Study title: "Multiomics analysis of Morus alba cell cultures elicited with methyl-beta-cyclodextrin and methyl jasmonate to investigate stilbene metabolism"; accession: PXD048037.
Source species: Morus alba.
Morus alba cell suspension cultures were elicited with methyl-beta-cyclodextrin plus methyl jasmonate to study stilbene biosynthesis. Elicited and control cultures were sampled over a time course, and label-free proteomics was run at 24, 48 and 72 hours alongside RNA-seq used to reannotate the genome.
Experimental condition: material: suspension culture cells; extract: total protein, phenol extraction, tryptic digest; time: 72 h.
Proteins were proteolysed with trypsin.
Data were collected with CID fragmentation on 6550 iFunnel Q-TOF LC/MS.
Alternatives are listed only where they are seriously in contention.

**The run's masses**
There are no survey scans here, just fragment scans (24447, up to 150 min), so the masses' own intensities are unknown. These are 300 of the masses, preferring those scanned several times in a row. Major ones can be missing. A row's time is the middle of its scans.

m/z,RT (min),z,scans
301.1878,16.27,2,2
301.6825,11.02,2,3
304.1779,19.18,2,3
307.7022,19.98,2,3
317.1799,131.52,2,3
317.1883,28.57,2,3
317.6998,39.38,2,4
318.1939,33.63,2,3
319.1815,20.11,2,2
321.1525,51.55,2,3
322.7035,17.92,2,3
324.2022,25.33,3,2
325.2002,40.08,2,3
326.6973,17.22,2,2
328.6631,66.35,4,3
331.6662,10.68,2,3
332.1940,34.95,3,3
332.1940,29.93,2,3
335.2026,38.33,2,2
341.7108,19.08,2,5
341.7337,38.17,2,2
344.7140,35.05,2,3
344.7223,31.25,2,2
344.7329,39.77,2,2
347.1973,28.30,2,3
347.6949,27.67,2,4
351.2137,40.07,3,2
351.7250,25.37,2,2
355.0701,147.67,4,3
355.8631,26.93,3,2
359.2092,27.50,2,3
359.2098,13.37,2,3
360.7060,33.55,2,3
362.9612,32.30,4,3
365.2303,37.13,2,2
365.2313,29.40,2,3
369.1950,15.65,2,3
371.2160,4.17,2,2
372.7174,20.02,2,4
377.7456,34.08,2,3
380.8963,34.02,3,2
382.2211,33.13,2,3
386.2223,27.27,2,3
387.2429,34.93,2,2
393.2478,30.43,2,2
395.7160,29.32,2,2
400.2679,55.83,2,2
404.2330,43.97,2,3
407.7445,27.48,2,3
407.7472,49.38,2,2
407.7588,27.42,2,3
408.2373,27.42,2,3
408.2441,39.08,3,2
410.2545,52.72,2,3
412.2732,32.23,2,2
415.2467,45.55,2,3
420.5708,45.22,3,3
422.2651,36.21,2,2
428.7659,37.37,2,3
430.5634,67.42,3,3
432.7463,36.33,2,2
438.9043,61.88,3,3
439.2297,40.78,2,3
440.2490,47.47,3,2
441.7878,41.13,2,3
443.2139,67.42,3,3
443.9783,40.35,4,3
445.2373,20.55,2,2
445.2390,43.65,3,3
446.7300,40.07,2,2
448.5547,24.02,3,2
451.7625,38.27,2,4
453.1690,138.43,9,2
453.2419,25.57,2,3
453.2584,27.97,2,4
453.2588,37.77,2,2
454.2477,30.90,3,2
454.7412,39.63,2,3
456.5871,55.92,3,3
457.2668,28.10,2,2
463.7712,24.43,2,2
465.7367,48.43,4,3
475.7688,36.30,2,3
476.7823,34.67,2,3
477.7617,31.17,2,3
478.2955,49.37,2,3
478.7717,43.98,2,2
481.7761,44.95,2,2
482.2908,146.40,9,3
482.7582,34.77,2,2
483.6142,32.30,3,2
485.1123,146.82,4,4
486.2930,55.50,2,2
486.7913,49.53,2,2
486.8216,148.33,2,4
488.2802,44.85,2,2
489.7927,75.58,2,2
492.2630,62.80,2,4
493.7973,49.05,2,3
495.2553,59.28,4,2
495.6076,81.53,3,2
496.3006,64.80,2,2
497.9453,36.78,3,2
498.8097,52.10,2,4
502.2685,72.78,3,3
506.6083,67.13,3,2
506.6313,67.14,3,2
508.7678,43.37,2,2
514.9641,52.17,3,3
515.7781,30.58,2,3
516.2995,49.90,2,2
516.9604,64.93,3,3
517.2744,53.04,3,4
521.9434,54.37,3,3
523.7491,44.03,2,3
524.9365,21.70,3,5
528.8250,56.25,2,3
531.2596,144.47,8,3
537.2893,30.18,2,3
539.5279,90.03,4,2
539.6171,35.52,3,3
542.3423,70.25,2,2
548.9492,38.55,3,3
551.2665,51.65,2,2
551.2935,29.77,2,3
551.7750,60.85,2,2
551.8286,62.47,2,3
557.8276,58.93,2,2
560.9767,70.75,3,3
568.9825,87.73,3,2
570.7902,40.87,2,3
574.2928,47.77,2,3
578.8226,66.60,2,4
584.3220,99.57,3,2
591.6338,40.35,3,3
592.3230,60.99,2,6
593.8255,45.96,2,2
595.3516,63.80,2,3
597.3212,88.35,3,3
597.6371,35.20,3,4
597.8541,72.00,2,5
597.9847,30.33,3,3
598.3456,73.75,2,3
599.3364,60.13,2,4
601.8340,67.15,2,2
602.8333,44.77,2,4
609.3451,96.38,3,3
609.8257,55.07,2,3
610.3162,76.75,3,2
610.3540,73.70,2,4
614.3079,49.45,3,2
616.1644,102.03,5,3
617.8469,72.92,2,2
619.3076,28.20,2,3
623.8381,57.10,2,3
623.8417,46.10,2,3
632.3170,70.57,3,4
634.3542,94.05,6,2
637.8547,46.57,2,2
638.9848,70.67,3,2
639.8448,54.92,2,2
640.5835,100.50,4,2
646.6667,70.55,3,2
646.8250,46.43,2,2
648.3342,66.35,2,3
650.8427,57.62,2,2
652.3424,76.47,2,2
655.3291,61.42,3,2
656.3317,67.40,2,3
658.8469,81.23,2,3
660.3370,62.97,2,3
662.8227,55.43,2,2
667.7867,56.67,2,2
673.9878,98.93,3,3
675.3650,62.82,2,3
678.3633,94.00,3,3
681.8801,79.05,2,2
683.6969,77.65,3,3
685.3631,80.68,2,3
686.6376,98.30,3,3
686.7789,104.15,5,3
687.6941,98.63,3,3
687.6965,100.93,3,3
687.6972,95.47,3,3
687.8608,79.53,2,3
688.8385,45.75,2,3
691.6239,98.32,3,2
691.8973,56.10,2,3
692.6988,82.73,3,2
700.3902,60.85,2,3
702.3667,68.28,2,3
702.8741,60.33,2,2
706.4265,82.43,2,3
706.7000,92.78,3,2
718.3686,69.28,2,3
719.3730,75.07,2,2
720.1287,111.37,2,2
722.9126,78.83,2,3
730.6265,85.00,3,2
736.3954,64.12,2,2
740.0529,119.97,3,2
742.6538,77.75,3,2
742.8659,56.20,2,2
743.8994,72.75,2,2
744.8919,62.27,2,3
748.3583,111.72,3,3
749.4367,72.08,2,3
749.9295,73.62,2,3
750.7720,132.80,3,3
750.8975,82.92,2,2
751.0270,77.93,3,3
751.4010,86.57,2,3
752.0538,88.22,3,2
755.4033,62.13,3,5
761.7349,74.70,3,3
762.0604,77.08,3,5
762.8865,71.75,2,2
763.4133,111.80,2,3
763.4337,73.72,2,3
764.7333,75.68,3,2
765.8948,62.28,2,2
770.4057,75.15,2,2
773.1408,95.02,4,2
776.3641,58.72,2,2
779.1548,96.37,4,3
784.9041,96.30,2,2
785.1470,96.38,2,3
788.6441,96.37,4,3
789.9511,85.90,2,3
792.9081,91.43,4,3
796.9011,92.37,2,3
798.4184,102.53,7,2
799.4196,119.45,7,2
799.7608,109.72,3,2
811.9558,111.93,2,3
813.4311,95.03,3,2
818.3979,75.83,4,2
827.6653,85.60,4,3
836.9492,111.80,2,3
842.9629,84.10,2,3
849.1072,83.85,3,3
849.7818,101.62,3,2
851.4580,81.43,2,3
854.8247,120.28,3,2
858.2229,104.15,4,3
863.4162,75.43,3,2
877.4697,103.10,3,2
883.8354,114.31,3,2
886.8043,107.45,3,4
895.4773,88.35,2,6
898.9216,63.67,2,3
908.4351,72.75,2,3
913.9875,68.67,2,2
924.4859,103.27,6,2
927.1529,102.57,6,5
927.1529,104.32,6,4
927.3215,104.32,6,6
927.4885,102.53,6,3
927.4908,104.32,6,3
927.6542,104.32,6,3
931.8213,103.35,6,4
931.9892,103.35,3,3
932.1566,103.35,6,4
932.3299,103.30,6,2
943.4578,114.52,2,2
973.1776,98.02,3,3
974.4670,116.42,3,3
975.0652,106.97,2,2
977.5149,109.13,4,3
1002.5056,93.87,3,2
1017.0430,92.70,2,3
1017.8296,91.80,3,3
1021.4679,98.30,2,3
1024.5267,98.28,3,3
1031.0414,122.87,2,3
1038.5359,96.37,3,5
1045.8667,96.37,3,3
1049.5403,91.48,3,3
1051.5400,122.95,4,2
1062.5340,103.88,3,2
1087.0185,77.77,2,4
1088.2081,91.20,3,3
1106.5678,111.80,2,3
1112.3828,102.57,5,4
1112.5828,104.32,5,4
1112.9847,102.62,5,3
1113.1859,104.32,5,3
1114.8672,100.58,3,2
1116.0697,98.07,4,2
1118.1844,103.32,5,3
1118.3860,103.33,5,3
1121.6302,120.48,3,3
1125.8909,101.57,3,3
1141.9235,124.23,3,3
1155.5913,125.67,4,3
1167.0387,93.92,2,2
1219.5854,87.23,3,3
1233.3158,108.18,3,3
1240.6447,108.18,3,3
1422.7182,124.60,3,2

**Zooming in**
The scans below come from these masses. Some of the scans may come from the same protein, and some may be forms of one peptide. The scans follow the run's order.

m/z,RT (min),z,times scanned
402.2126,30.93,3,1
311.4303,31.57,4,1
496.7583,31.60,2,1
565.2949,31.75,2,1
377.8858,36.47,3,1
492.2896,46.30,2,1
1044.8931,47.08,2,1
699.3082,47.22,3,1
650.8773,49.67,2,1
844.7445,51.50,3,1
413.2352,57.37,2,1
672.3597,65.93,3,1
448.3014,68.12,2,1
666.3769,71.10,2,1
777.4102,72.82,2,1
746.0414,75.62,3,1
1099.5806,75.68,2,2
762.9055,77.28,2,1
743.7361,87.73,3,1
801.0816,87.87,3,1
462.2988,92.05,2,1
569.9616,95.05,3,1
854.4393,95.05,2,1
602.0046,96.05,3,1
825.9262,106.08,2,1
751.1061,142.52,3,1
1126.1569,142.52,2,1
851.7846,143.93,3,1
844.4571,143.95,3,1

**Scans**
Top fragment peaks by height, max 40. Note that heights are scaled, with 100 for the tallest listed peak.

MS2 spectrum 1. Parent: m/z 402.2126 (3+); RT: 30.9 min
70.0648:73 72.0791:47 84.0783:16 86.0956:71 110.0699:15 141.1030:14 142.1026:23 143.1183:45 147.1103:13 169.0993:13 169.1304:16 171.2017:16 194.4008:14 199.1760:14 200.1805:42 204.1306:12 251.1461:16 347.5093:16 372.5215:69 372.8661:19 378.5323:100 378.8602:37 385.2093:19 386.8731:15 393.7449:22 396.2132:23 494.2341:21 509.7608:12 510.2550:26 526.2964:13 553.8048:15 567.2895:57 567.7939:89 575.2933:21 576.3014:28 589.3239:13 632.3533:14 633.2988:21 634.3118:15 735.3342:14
Hits:
1) APELHMEIHK: good, 90%
Fragment assignments: {"immonium P": 70.0648, "immonium L/I": 86.0956, "immonium H": 110.0699, "a2": 141.1030, "y1": 147.1103, "b2": 169.0993, "y9+++": 378.5323, "p-H2O+++": 396.2132, "y8-H2O++": 509.7608, "y8-NH3++": 510.2550, "y4": 526.2964, "y9++": 567.2895}

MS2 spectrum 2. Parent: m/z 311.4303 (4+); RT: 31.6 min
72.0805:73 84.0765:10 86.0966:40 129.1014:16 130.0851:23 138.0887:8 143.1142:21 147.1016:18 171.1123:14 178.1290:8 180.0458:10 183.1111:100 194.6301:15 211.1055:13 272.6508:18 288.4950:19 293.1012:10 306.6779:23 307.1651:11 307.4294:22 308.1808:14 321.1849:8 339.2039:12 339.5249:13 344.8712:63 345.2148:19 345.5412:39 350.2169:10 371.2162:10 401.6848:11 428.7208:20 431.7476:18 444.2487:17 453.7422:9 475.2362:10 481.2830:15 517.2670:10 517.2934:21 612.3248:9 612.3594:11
Hits: no reliable match

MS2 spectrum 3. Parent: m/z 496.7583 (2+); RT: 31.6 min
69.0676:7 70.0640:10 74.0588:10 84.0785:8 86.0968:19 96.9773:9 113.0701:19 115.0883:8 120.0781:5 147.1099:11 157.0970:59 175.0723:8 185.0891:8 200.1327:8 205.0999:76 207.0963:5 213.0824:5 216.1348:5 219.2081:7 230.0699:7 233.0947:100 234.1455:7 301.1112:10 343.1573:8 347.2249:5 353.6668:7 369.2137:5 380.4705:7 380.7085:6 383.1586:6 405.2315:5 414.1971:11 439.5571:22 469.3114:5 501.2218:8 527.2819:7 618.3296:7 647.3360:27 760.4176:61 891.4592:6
Hits:
1) TMINDAISK: firm, 99%
Fragment assignments: {"a1": 74.0588, "immonium L/I": 86.0968, "y1": 147.1099, "a2": 205.0999, "y2-H2O": 216.1348, "b2": 233.0947, "y2": 234.1455, "internal NDA": 301.1112, "internal IND": 343.1573, "y3": 347.2249, "y7++": 380.7085, "internal INDA": 414.1971, "y6": 647.3360, "y7": 760.4176, "y8": 891.4592}

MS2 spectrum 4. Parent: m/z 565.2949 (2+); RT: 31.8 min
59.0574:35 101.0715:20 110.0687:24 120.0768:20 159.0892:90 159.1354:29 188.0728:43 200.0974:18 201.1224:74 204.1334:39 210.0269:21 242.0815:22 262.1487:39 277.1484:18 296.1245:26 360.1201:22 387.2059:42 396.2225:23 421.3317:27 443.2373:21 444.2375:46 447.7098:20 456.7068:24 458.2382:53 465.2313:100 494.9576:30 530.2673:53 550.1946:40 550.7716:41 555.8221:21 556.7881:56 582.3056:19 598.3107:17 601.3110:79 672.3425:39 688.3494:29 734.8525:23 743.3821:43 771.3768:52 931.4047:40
Hits:
1) TVWAAASPGGGR: firm, 99%
Fragment assignments: {"immonium W": 159.0892, "b2": 201.1224, "b3": 387.2059, "y5": 443.2373, "b4": 458.2382, "y10++": 465.2313, "y6": 530.2673, "p-NH3++": 556.7881, "b6-H2O": 582.3056, "y7": 601.3110, "y8": 672.3425, "y9": 743.3821}

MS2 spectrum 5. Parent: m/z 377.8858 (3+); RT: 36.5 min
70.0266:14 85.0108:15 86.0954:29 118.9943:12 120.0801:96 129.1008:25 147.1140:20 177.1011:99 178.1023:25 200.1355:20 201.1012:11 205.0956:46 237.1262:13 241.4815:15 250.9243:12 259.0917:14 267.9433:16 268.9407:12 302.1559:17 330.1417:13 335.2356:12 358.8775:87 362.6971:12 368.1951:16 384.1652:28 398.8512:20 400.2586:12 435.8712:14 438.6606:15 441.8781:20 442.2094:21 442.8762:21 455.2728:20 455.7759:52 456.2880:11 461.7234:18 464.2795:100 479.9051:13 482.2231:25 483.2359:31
Hits:
1) GFEEAKPLIK: good, 85%
Fragment assignments: {"immonium L/I": 86.0954, "immonium F": 120.0801, "y1-H2O": 129.1008, "y1": 147.1140, "a2": 177.1011, "a2 isotope": 178.1023, "b2": 205.0956, "y6++": 335.2356, "y9+++": 358.8775, "y8-H2O++": 455.2728, "y8++": 464.2795}

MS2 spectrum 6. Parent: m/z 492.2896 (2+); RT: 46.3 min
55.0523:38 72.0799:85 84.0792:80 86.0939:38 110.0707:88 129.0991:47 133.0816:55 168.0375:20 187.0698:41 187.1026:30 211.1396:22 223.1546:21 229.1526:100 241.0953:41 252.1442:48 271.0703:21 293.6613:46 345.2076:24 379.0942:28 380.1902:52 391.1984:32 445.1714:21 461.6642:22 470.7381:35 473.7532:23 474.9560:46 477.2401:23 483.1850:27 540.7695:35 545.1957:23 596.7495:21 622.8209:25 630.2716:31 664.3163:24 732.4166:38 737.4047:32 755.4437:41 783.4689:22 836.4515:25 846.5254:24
Hits:
1) HLEPLFVK as its M+1 isotope: fair, 75%
Fragment assignments: {"immonium V": 72.0799, "immonium K-NH3": 84.0792, "immonium L/I": 86.0939, "immonium H": 110.0707, "y1-H2O": 129.0991, "a2": 223.1546, "y2-NH3": 229.1526, "b3": 380.1902, "b4": 477.2401, "y6": 732.4166, "b6": 737.4047, "b7": 836.4515}

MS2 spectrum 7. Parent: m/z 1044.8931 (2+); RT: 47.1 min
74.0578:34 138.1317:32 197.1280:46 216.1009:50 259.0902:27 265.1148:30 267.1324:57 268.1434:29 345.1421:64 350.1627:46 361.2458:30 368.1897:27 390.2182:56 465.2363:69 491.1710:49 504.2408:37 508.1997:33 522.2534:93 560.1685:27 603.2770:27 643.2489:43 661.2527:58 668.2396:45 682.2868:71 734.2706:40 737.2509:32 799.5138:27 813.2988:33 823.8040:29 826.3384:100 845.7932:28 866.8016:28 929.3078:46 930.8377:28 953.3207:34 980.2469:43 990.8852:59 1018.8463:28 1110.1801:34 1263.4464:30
Hits:
1) TNEYC(+57.02)C(+57.02)TNGYGSC(+57.02)GPTTF: firm, 99%
Fragment assignments: {"b2": 216.1009, "y2": 267.1324, "b3": 345.1421, "y4": 465.2363, "b4-NH3": 491.1710, "y5-H2O": 504.2408, "b4": 508.1997, "y5": 522.2534, "b5": 668.2396, "y6": 682.2868, "y8": 826.3384, "b7": 929.3078, "b10": 1263.4464}

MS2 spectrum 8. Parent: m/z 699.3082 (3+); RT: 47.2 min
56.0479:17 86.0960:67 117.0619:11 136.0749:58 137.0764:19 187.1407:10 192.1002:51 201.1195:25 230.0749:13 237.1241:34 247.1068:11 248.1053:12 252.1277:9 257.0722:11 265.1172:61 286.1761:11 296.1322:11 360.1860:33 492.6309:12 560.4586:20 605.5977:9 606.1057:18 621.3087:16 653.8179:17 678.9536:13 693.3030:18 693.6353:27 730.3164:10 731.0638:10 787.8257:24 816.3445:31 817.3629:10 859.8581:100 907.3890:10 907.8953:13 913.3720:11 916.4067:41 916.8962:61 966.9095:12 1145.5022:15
Hits:
1) YTISGDGGEAHSDWVSC(+57.02)VR: good, 90%
Fragment assignments: {"immonium L/I": 86.0960, "immonium Y": 136.0749, "internal GDG": 230.0749, "a2": 237.1241, "b2-H2O": 247.1068, "y4-H2O++": 252.1277, "b2": 265.1172, "internal AHS": 296.1322, "b3-H2O": 360.1860, "p-H2O+++": 693.3030, "p-NH3+++": 693.6353, "y13++": 730.3164, "y14++": 787.8257, "y15++": 816.3445, "y16++": 859.8581, "y17-H2O++": 907.3890, "y17-NH3++": 907.8953, "y17++": 916.4067, "y18++": 966.9095, "y9": 1145.5022}

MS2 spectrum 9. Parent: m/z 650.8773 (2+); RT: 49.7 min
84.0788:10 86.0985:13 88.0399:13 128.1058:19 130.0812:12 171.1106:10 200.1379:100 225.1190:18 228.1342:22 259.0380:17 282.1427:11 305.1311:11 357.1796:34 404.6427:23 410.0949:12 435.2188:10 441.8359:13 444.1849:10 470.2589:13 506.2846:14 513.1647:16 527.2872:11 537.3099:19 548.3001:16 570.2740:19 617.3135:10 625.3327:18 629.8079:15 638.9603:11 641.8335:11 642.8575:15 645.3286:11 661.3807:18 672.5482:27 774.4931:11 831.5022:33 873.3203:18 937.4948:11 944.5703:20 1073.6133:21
Hits:
1) NIEIGIIGTDKK: firm, 99%
Fragment assignments: {"immonium L/I": 86.0985, "immonium D": 88.0399, "internal IG": 171.1106, "a2": 200.1379, "b2": 228.1342, "b3": 357.1796, "b4": 470.2589, "b5": 527.2872, "y10++": 537.3099, "y5": 548.3001, "y6": 661.3807, "y8": 831.5022, "y9": 944.5703, "y10": 1073.6133}

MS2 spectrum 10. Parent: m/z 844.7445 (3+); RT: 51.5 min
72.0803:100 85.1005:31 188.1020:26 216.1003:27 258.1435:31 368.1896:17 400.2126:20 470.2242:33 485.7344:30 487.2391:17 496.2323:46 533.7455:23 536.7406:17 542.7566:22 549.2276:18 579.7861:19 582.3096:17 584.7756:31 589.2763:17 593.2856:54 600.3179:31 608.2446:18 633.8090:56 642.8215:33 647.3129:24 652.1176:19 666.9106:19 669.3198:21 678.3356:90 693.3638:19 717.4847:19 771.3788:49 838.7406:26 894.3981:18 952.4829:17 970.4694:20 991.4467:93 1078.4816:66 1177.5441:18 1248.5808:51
Hits:
1) NTLAGHGGYVNTVAVSPDGSLCASGGK: good, 90%
Fragment assignments: {"immonium V": 72.0803, "a2": 188.1020, "b2": 216.1003, "internal AVS": 258.1435, "b4": 400.2126, "internal PDGSL": 470.2242, "b10++": 485.7344, "y11++": 496.2323, "b11++": 542.7566, "b12-NH3++": 584.7756, "y13++": 589.2763, "b12++": 593.2856, "b13-H2O++": 633.8090, "b13++": 642.8215, "b14++": 678.3356, "b16++": 771.3788, "p-H2O+++": 838.7406, "y10": 894.3981, "b10": 970.4694, "y11": 991.4467, "y12": 1078.4816, "y13": 1177.5441, "y14": 1248.5808}

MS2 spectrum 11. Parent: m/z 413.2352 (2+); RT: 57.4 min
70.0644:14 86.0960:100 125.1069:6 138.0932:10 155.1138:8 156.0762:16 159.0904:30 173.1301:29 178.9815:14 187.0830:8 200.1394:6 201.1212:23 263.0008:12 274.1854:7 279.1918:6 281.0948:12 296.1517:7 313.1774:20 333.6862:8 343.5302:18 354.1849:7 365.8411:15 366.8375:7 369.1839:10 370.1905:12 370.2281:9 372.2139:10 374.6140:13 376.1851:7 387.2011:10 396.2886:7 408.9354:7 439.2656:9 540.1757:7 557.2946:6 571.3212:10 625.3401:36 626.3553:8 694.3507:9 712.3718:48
Hits:
1) LSWALVH: good, 95%
Fragment assignments: {"immonium L/I": 86.0960, "y1": 156.0762, "immonium W": 159.0904, "a2": 173.1301, "b2": 201.1212, "y5++": 313.1774, "b3": 387.2011, "y4": 439.2656, "b5": 571.3212, "y5": 625.3401, "y6": 712.3718}

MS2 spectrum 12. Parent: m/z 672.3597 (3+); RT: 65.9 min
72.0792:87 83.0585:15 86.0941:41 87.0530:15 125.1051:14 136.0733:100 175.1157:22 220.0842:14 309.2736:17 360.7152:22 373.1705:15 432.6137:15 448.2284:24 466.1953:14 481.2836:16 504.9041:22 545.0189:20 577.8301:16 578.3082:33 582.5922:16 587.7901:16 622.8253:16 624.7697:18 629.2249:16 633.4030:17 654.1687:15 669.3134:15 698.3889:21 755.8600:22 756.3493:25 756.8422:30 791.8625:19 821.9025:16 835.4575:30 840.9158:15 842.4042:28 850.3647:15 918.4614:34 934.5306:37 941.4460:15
Hits:
1) HAVILVSDVYGYQAPNLR: good, 90%
Fragment assignments: {"immonium V": 72.0792, "immonium L/I": 86.0941, "immonium N": 87.0530, "immonium Y": 136.0733, "y1": 175.1157, "b7++": 360.7152, "y4-H2O": 481.2836, "b6": 633.4030, "y6": 698.3889, "b8": 835.4575, "y8": 918.4614, "b9": 934.5306}

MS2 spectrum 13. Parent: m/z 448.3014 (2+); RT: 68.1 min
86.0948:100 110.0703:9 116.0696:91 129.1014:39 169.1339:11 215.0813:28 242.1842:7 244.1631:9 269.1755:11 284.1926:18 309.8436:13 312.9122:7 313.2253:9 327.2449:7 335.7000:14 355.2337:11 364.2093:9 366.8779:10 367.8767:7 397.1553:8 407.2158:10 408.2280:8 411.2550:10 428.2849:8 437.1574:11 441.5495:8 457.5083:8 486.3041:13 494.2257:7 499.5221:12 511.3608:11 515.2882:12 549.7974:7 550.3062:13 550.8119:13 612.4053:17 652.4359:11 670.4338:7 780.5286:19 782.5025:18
Hits:
1) LGLALALKP: tentative, 50%
2) IGLALALKP: tentative, 50%
The I/L forms fit the peaks equally well.
Fragment assignments (best match): {"immonium L/I": 86.0948, "y1": 116.0696, "internal LK": 242.1842, "y2": 244.1631, "b3": 284.1926, "b4": 355.2337, "y4-NH3": 411.2550, "y4": 428.2849, "y6": 612.4053, "b7": 652.4359, "b8": 780.5286, "y8": 782.5025}

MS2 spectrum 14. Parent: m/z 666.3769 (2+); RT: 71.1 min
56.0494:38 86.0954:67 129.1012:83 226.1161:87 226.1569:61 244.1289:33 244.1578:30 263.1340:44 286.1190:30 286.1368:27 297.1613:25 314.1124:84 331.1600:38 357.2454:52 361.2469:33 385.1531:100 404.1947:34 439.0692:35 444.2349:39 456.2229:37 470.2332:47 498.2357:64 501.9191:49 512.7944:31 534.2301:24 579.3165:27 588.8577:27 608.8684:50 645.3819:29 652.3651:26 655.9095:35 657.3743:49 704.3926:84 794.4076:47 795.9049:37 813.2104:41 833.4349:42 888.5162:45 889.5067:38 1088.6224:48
Hits:
1) DKSIILWDLTK: good, 90%
Fragment assignments: {"immonium L/I": 86.0954, "y1-H2O": 129.1012, "b2-H2O": 226.1161, "b2": 244.1289, "b3": 331.1600, "y3": 361.2469, "y10++": 608.8684, "p-H2O++": 657.3743, "y7": 888.5162, "y9": 1088.6224}

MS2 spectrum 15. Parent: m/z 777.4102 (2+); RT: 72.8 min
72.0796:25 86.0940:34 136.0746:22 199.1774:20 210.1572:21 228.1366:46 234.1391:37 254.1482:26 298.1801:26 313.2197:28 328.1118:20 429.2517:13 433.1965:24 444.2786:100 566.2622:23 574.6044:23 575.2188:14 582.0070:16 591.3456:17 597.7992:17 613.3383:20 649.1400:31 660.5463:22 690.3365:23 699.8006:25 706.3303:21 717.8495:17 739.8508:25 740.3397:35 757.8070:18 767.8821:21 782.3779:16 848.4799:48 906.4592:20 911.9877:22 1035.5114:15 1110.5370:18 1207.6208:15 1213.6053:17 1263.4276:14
Hits:
1) LGGLDSYVTGFPISK: good, 90%
Fragment assignments: {"immonium V": 72.0796, "immonium L/I": 86.0940, "immonium Y": 136.0746, "b3": 228.1366, "y2": 234.1391, "y4": 444.2786, "y5": 591.3456, "b7": 706.3303, "y8": 848.4799, "b9": 906.4592, "b11": 1110.5370, "y11": 1213.6053}

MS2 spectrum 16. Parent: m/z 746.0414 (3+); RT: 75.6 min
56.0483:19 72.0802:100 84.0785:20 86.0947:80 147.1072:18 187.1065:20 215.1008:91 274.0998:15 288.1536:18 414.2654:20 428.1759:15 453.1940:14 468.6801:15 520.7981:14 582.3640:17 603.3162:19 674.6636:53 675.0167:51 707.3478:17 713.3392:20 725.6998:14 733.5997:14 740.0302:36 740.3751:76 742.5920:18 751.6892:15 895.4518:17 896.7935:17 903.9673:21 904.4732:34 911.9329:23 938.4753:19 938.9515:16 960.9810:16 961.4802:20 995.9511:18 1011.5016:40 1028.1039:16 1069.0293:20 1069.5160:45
Hits: no confident match

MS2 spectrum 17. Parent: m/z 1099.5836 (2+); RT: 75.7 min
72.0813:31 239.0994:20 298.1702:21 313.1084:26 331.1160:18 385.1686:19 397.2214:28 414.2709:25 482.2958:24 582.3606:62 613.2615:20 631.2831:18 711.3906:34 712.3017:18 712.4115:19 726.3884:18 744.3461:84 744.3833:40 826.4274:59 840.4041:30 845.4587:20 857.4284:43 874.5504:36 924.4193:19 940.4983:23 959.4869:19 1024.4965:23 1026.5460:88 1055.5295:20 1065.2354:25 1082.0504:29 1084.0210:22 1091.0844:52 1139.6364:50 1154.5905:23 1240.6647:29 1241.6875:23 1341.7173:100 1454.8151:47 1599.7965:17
Hits:
1) VDTNSNLLTTITVDEPAPGLK: good, 90%
Fragment assignments: {"immonium V": 72.0813, "y4": 414.2709, "y6": 582.3606, "b6-H2O": 613.2615, "y7": 711.3906, "b7": 744.3461, "y8": 826.4274, "b8-NH3": 840.4041, "b8": 857.4284, "y10": 1026.5460, "p-NH3++": 1091.0844, "y11": 1139.6364, "b11-H2O": 1154.5905, "y12": 1240.6647, "y13": 1341.7173, "y14": 1454.8151, "b15-NH3": 1599.7965}

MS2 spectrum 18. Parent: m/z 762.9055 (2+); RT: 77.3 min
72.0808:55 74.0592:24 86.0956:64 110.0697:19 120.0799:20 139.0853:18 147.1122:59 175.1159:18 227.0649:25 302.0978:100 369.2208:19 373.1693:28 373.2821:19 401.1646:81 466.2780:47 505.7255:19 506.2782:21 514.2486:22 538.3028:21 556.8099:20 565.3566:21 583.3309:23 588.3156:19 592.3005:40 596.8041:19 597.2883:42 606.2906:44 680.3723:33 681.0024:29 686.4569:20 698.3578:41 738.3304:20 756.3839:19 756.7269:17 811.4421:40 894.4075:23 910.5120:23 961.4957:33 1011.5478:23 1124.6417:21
Hits:
1) (+42.01)-SDGVLTVLDGTHLR: firm, 99%
Fragment assignments: {"immonium V": 72.0808, "immonium T": 74.0592, "immonium L/I": 86.0956, "immonium H": 110.0697, "y1": 175.1159, "b2-H2O": 227.0649, "b3": 302.0978, "a4": 373.1693, "b4": 401.1646, "y9++": 506.2782, "b5": 514.2486, "y5": 583.3309, "b6-H2O": 597.2883, "y6": 698.3578, "y7": 811.4421, "y8": 910.5120, "y9": 1011.5478, "y10": 1124.6417}

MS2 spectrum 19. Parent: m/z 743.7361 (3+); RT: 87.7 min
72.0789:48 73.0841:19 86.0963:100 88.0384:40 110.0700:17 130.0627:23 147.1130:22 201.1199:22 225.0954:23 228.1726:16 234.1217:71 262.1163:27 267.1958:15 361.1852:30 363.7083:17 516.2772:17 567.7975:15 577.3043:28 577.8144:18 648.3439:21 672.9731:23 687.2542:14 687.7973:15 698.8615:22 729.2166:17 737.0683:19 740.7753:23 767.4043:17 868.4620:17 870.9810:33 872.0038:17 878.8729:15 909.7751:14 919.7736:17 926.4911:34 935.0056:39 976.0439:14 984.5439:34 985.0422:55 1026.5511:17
Hits:
1) NFVQATAILHPSFVTLDDIK: good, 90%
Fragment assignments: {"immonium V": 72.0789, "immonium L/I": 86.0963, "immonium D": 88.0384, "immonium H": 110.0700, "y1": 147.1130, "a2": 234.1217, "b2": 262.1163, "b3": 361.1852, "y10++": 567.7975, "y16++": 870.9810, "y17-NH3++": 926.4911, "y17++": 935.0056, "y18-NH3++": 976.0439, "y18++": 984.5439, "y18++ isotope": 985.0422}

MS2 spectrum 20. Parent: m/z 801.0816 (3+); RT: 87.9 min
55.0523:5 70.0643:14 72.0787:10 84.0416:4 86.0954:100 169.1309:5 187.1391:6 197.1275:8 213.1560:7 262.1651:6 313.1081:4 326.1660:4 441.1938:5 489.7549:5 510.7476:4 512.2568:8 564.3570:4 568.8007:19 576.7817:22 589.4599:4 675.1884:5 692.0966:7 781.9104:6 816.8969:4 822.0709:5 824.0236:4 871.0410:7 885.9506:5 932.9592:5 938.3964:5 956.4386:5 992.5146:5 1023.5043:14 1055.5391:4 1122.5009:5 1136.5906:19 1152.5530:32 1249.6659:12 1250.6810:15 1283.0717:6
Hits:
1) VLTIHGSADEIIPVEDAFEFAK: good, 90%
Fragment assignments: {"immonium P": 70.0643, "immonium V": 72.0787, "immonium L/I": 86.0954, "internal PV": 197.1275, "b2": 213.1560, "internal PVED": 441.1938, "b10++": 512.2568, "b5": 564.3570, "b11++": 568.8007, "y10++": 576.7817, "y8": 956.4386, "b10": 1023.5043, "b11": 1136.5906, "y10": 1152.5530, "b12": 1249.6659}

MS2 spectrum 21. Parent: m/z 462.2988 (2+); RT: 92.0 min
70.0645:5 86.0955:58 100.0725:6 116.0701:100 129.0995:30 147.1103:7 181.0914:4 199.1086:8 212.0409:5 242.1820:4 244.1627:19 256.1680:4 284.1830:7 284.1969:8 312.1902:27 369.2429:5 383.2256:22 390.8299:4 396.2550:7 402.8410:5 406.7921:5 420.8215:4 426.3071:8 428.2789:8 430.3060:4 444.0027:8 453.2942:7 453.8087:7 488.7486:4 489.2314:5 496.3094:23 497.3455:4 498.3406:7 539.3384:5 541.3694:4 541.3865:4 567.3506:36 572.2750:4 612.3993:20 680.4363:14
Hits:
1) (+27.99)-IGLALALKP: fair, 65%
2) (+27.99)-LGLALALKP: speculative, 25%
The I/L forms fit the peaks equally well.
Fragment assignments (best match): {"immonium P": 70.0645, "immonium L/I": 86.0955, "y1": 116.0701, "b2": 199.1086, "y2": 244.1627, "a3": 284.1969, "b3": 312.1902, "b4": 383.2256, "b8-NH3++": 396.2550, "internal LALK": 426.3071, "y4": 428.2789, "p-H2O++": 453.2942, "b5": 496.3094, "y5": 541.3694, "b6": 567.3506, "y6": 612.3993, "b7": 680.4363}

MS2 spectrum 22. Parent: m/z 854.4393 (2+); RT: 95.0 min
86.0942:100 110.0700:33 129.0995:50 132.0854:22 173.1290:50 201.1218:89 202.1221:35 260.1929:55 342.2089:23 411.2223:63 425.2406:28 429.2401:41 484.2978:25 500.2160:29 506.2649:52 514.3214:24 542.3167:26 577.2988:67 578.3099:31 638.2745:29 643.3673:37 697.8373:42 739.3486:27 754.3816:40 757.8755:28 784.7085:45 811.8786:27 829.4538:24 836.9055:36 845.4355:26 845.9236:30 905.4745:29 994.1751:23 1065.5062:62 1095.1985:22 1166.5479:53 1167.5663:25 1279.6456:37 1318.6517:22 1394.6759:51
Hits:
1) SLLDLTC(+57.02)QTVADMIK: firm, 99%
Fragment assignments: {"immonium L/I": 86.0942, "a2": 173.1290, "b2": 201.1218, "y2": 260.1929, "b4-H2O": 411.2223, "b4": 429.2401, "y4": 506.2649, "a5": 514.3214, "b5": 542.3167, "y5": 577.2988, "b6": 643.3673, "y12++": 697.8373, "y13++": 754.3816, "p-H2O++": 845.4355, "p-NH3++": 845.9236, "y8": 905.4745, "y9": 1065.5062, "y10": 1166.5479, "y11": 1279.6456, "y12": 1394.6759}

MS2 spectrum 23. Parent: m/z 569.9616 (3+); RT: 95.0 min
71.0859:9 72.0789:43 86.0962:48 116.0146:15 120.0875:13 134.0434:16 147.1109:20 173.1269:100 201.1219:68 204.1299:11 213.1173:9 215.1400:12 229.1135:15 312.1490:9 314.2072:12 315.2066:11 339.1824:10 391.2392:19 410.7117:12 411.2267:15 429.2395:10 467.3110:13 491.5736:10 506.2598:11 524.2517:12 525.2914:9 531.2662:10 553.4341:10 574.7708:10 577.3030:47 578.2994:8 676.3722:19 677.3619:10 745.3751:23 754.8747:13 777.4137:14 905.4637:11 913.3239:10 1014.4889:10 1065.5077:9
Same neutral mass as scan 22, in a different charge state and at about the same time. The peaks in common include scan 22's b2, b4, y4, y5, y8 and y9.
Hits:
1) SLLDLTC(+57.02)QTVADMIK: firm, 99%
Fragment assignments: {"immonium V": 72.0789, "immonium L/I": 86.0962, "y1": 147.1109, "a2": 173.1269, "b2": 201.1219, "internal LT": 215.1400, "b3": 314.2072, "y3": 391.2392, "b4-H2O": 411.2267, "b4": 429.2395, "y4": 506.2598, "y9-H2O++": 524.2517, "y10-H2O++": 574.7708, "y5": 577.3030, "y6": 676.3722, "y13-H2O++": 745.3751, "y7": 777.4137, "y8": 905.4637, "b9-H2O": 1014.4889, "y9": 1065.5077}

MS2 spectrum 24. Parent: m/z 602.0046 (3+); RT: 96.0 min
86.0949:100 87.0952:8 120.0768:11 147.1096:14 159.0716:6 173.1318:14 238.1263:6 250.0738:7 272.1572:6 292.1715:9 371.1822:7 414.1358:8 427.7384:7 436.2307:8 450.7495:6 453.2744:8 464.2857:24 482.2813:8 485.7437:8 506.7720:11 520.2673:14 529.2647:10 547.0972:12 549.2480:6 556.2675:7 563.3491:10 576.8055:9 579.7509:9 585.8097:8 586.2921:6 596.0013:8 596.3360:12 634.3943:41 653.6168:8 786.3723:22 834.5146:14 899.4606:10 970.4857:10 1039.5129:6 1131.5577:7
Hits:
1) YTAHLAELASIAVGFIK: firm, 99%
Fragment assignments: {"immonium L/I": 86.0949, "y1": 147.1096, "internal LAS": 272.1572, "y9++": 453.2744, "y4": 464.2857, "b9++": 485.7437, "b10-H2O++": 520.2673, "b10++": 529.2647, "y5": 563.3491, "b11-H2O++": 576.8055, "b11++": 585.8097, "b5": 586.2921, "p-H2O+++": 596.0013, "p-NH3+++": 596.3360, "y6": 634.3943, "b7": 786.3723, "y8": 834.5146, "b8": 899.4606, "b9": 970.4857, "b10-H2O": 1039.5129}

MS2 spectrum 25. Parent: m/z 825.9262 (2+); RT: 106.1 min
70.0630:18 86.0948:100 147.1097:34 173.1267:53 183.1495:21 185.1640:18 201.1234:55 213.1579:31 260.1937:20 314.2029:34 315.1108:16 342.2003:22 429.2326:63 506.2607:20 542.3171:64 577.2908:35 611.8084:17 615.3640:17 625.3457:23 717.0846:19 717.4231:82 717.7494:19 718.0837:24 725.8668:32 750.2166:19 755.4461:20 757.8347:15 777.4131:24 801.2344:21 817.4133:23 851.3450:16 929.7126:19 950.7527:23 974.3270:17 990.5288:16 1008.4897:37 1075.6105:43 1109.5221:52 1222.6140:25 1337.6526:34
Compared with scan 23, this peptide measures about 57.03 Da lighter. Recurring here: scan 23's b2, b3, b4, y4, y5 and y7. Shifted by that mass: that scan's y9 to 1008.4897.
Hits:
1) SLLDLTCQTVADMIK: firm, 99%
Fragment assignments: {"immonium L/I": 86.0948, "a2": 173.1267, "b2": 201.1234, "y2": 260.1937, "b3": 314.2029, "internal LLD": 342.2003, "b4": 429.2326, "y4": 506.2607, "b5": 542.3171, "y5": 577.2908, "y11++": 611.8084, "b6-H2O": 625.3457, "y13++": 725.8668, "y7": 777.4131, "p-NH3++": 817.4133, "y9": 1008.4897, "y10": 1109.5221, "y11": 1222.6140, "y12": 1337.6526}

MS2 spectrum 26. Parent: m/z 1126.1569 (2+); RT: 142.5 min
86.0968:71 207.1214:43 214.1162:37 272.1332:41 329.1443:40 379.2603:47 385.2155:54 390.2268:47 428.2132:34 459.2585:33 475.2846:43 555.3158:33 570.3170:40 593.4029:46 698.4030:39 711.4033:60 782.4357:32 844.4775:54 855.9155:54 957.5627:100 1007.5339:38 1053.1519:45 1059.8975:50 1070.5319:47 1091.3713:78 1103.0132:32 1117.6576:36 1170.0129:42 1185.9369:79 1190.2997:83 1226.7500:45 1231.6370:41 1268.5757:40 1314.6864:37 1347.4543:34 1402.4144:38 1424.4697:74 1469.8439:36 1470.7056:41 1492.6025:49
Hits:
1) DGVIGVGIAATAVGLIAGGIAAAVSK: good, 90%
Fragment assignments: {"immonium L/I": 86.0968, "internal GVG": 214.1162, "b4": 385.2155, "y5": 475.2846, "y8-H2O": 698.4030, "b8": 711.4033, "b9": 782.4357, "y10": 844.4775, "y11": 957.5627, "b12-H2O": 1007.5339, "p-NH3++": 1117.6576, "y14": 1226.7500, "y17": 1469.8439}

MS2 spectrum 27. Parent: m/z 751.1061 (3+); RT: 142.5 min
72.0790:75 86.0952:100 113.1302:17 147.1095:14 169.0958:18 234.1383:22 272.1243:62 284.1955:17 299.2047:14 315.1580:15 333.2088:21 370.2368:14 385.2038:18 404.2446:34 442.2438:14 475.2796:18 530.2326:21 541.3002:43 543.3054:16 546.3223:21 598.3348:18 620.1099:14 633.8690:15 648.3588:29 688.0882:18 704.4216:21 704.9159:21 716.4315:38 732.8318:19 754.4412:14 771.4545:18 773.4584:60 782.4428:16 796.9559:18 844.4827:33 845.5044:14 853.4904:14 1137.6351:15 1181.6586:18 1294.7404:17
Same neutral mass as scan 26, in a different charge state and at about the same time. The peaks in common include that scan's b9, y5 and y10.
Hits:
1) DGVIGVGIAATAVGLIAGGIAAAVSK: firm, 99%
Fragment assignments: {"immonium V": 72.0790, "immonium L/I": 86.0952, "b3": 272.1243, "internal GLI": 284.1955, "y3": 333.2088, "b4": 385.2038, "y4": 404.2446, "y5": 475.2796, "b6": 541.3002, "y6": 546.3223, "y8": 716.4315, "a9": 754.4412, "y9": 773.4584, "b9": 782.4428, "y10": 844.4827, "b10": 853.4904, "b14": 1181.6586, "b15": 1294.7404}

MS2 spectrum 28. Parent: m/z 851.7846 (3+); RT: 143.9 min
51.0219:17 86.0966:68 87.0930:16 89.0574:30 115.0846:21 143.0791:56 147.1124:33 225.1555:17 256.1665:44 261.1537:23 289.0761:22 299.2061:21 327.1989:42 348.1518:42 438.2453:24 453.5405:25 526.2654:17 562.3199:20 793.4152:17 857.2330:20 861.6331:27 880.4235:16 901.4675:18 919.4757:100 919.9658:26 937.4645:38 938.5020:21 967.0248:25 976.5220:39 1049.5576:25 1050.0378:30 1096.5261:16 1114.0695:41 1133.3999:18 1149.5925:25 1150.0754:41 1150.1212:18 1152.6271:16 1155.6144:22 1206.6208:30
Hits:
1) AALAEFISTLIFVFAGSGSGIAFNK plus a sodium ion in place of a proton (+21.982 Da), site not determined: tentative, 40%
Fragment assignments: {"immonium L/I": 86.0966, "a2": 115.0846, "b2": 143.0791, "y1": 147.1124, "b3": 256.1665, "y2": 261.1537, "a4": 299.2061, "b4": 327.1989, "y8": 793.4152, "y10-H2O": 919.4757, "y10": 937.4645, "y21++": 1114.0695, "y22++": 1149.5925, "b11": 1152.6271}

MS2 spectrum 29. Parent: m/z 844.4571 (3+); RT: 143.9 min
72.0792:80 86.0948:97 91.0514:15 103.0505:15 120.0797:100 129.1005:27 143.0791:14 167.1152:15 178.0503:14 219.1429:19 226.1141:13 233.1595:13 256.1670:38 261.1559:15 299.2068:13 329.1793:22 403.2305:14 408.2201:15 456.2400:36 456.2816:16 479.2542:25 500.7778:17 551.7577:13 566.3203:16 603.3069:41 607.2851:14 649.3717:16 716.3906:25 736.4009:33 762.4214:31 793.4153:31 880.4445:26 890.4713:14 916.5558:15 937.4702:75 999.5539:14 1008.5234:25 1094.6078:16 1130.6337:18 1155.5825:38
Hits:
1) AALAEFISTLIFVFAGSGSGIAFNK: firm, 99%
Fragment assignments: {"immonium V": 72.0792, "immonium L/I": 86.0948, "immonium F": 120.0797, "y1-H2O": 129.1005, "b2": 143.0791, "b3": 256.1670, "y2": 261.1559, "internal SGIA": 329.1793, "y3": 408.2201, "b5": 456.2400, "y4": 479.2542, "b6": 603.3069, "y6": 649.3717, "b7": 716.3906, "y7": 736.4009, "y8": 793.4153, "y9": 880.4445, "y10": 937.4702, "b10-H2O": 999.5539, "y11": 1008.5234, "b11": 1130.6337, "y12": 1155.5825}

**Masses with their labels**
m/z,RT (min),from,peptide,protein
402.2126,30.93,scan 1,APELHMEIHK,Mitochondrial import receptor subunit TOM20 (W9SL37)
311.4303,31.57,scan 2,not assigned,-
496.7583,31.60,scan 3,TMINDAISK,Mitochondrial import receptor subunit TOM20 (W9SL37)
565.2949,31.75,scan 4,TVWAAASPGGGR,Osmotin (V5XVK5)
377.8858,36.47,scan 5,GFEEAKPLIK,Dienelactone hydrolase domain-containing protein (W9RU12)
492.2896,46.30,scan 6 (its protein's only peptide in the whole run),HLEPLFVK as its M+1 isotope (uncertain),"Purple acid phosphatase (W9SPY4), if the peptide is right (rests on one peptide)"
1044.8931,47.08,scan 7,TNEYC(+57.02)C(+57.02)TNGYGSC(+57.02)GPTTF,Osmotin (V5XVK5)
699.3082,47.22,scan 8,YTISGDGGEAHSDWVSC(+57.02)VR,RACK1-like protein (A0A192GQJ1)
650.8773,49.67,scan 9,NIEIGIIGTDKK,Proteasome subunit alpha type (W9R4F2)
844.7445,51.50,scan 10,NTLAGHGGYVNTVAVSPDGSLCASGGK,RACK1-like protein (A0A192GQJ1)
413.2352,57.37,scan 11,LSWALVH,Mitochondrial fission 1 protein (W9S2K9)
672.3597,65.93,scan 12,HAVILVSDVYGYQAPNLR,Dienelactone hydrolase domain-containing protein (W9RU12)
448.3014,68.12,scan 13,LGLALALKP (I or L uncertain),Mitochondrial outer membrane protein porin of 36 kDa (W9R9M3)
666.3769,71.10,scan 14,DKSIILWDLTK,RACK1-like protein (A0A192GQJ1)
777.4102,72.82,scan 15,LGGLDSYVTGFPISK,Dienelactone hydrolase domain-containing protein (W9RU12)
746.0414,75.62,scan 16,not assigned,-
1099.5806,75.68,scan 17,VDTNSNLLTTITVDEPAPGLK,Mitochondrial outer membrane protein porin of 36 kDa (W9R9M3)
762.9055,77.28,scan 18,(+42.01)-SDGVLTVLDGTHLR,EF-hand domain-containing protein (W9S6W9)
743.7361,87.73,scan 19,NFVQATAILHPSFVTLDDIK,Dienelactone hydrolase domain-containing protein (W9RU12)
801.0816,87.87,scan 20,VLTIHGSADEIIPVEDAFEFAK,a variant or close relative of Peptidase S9 prolyl oligopeptidase catalytic domain-containing protein (W9QJY9)
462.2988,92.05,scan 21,(+27.99)-IGLALALKP (I or L uncertain),Mitochondrial outer membrane protein porin of 36 kDa (W9R9M3)
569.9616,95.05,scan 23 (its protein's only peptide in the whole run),SLLDLTC(+57.02)QTVADMIK,SKP1-like protein (W9QZI9) (rests on one peptide)
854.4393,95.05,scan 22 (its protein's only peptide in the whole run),SLLDLTC(+57.02)QTVADMIK,SKP1-like protein (W9QZI9) (rests on one peptide)
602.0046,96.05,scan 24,YTAHLAELASIAVGFIK,Peptidase S9 prolyl oligopeptidase catalytic domain-containing protein (W9QJY9)
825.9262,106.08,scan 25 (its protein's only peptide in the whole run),SLLDLTCQTVADMIK,SKP1-like protein (W9QZI9) (rests on one peptide)
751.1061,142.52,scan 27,DGVIGVGIAATAVGLIAGGIAAAVSK,Mitochondrial fission 1 protein (W9S2K9)
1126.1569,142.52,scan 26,DGVIGVGIAATAVGLIAGGIAAAVSK,Mitochondrial fission 1 protein (W9S2K9)
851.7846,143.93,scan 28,AALAEFISTLIFVFAGSGSGIAFNK with a sodium ion in place of a proton (+21.982 Da); the site is not settled (only a guess),"Aquaporin TIP1-1 (W9RIV2), if the peptide is right"
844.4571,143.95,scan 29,AALAEFISTLIFVFAGSGSGIAFNK,Aquaporin TIP1-1 (W9RIV2)

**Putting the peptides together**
- Scans 1 and 3: 2 peptides of Mitochondrial import receptor subunit TOM20 (L484_001647, W9SL37, Morus notabilis). These scans cover residues 56-64 and 133-142 of its 203 residues.
- Scans 4 and 7: 2 peptides of Osmotin (V5XVK5, Morus alba). These scans cover residues 26-37 and 161-178 of its 231 residues.
- Scans 5, 12, 15 and 19: 4 peptides of Dienelactone hydrolase domain-containing protein (L484_010046, W9RU12, Morus notabilis). These scans cover residues 52-84, 129-138 and 168-187 of its 527 residues.
- Scans 8, 10 and 14: 3 peptides of RACK1-like protein (A0A192GQJ1, Morus notabilis). These scans cover residues 38-48, 141-159 and 190-216 of its 330 residues.
- Scans 11, 26 and 27: 2 peptides of Mitochondrial fission 1 protein (L484_002548, W9S2K9, Morus notabilis). These scans cover residues 56-62 and 141-166 of its 168 residues.
- Scans 13, 17 and 21: 3 peptides of Mitochondrial outer membrane protein porin of 36 kDa (L484_021090, W9R9M3, Morus notabilis). These scans cover residues 71-91 and 268-276 of its 276 residues.
- Scans 20 and 24: 2 peptides of Peptidase S9 prolyl oligopeptidase catalytic domain-containing protein (L484_027290, W9QJY9, Morus notabilis) or of its close relatives.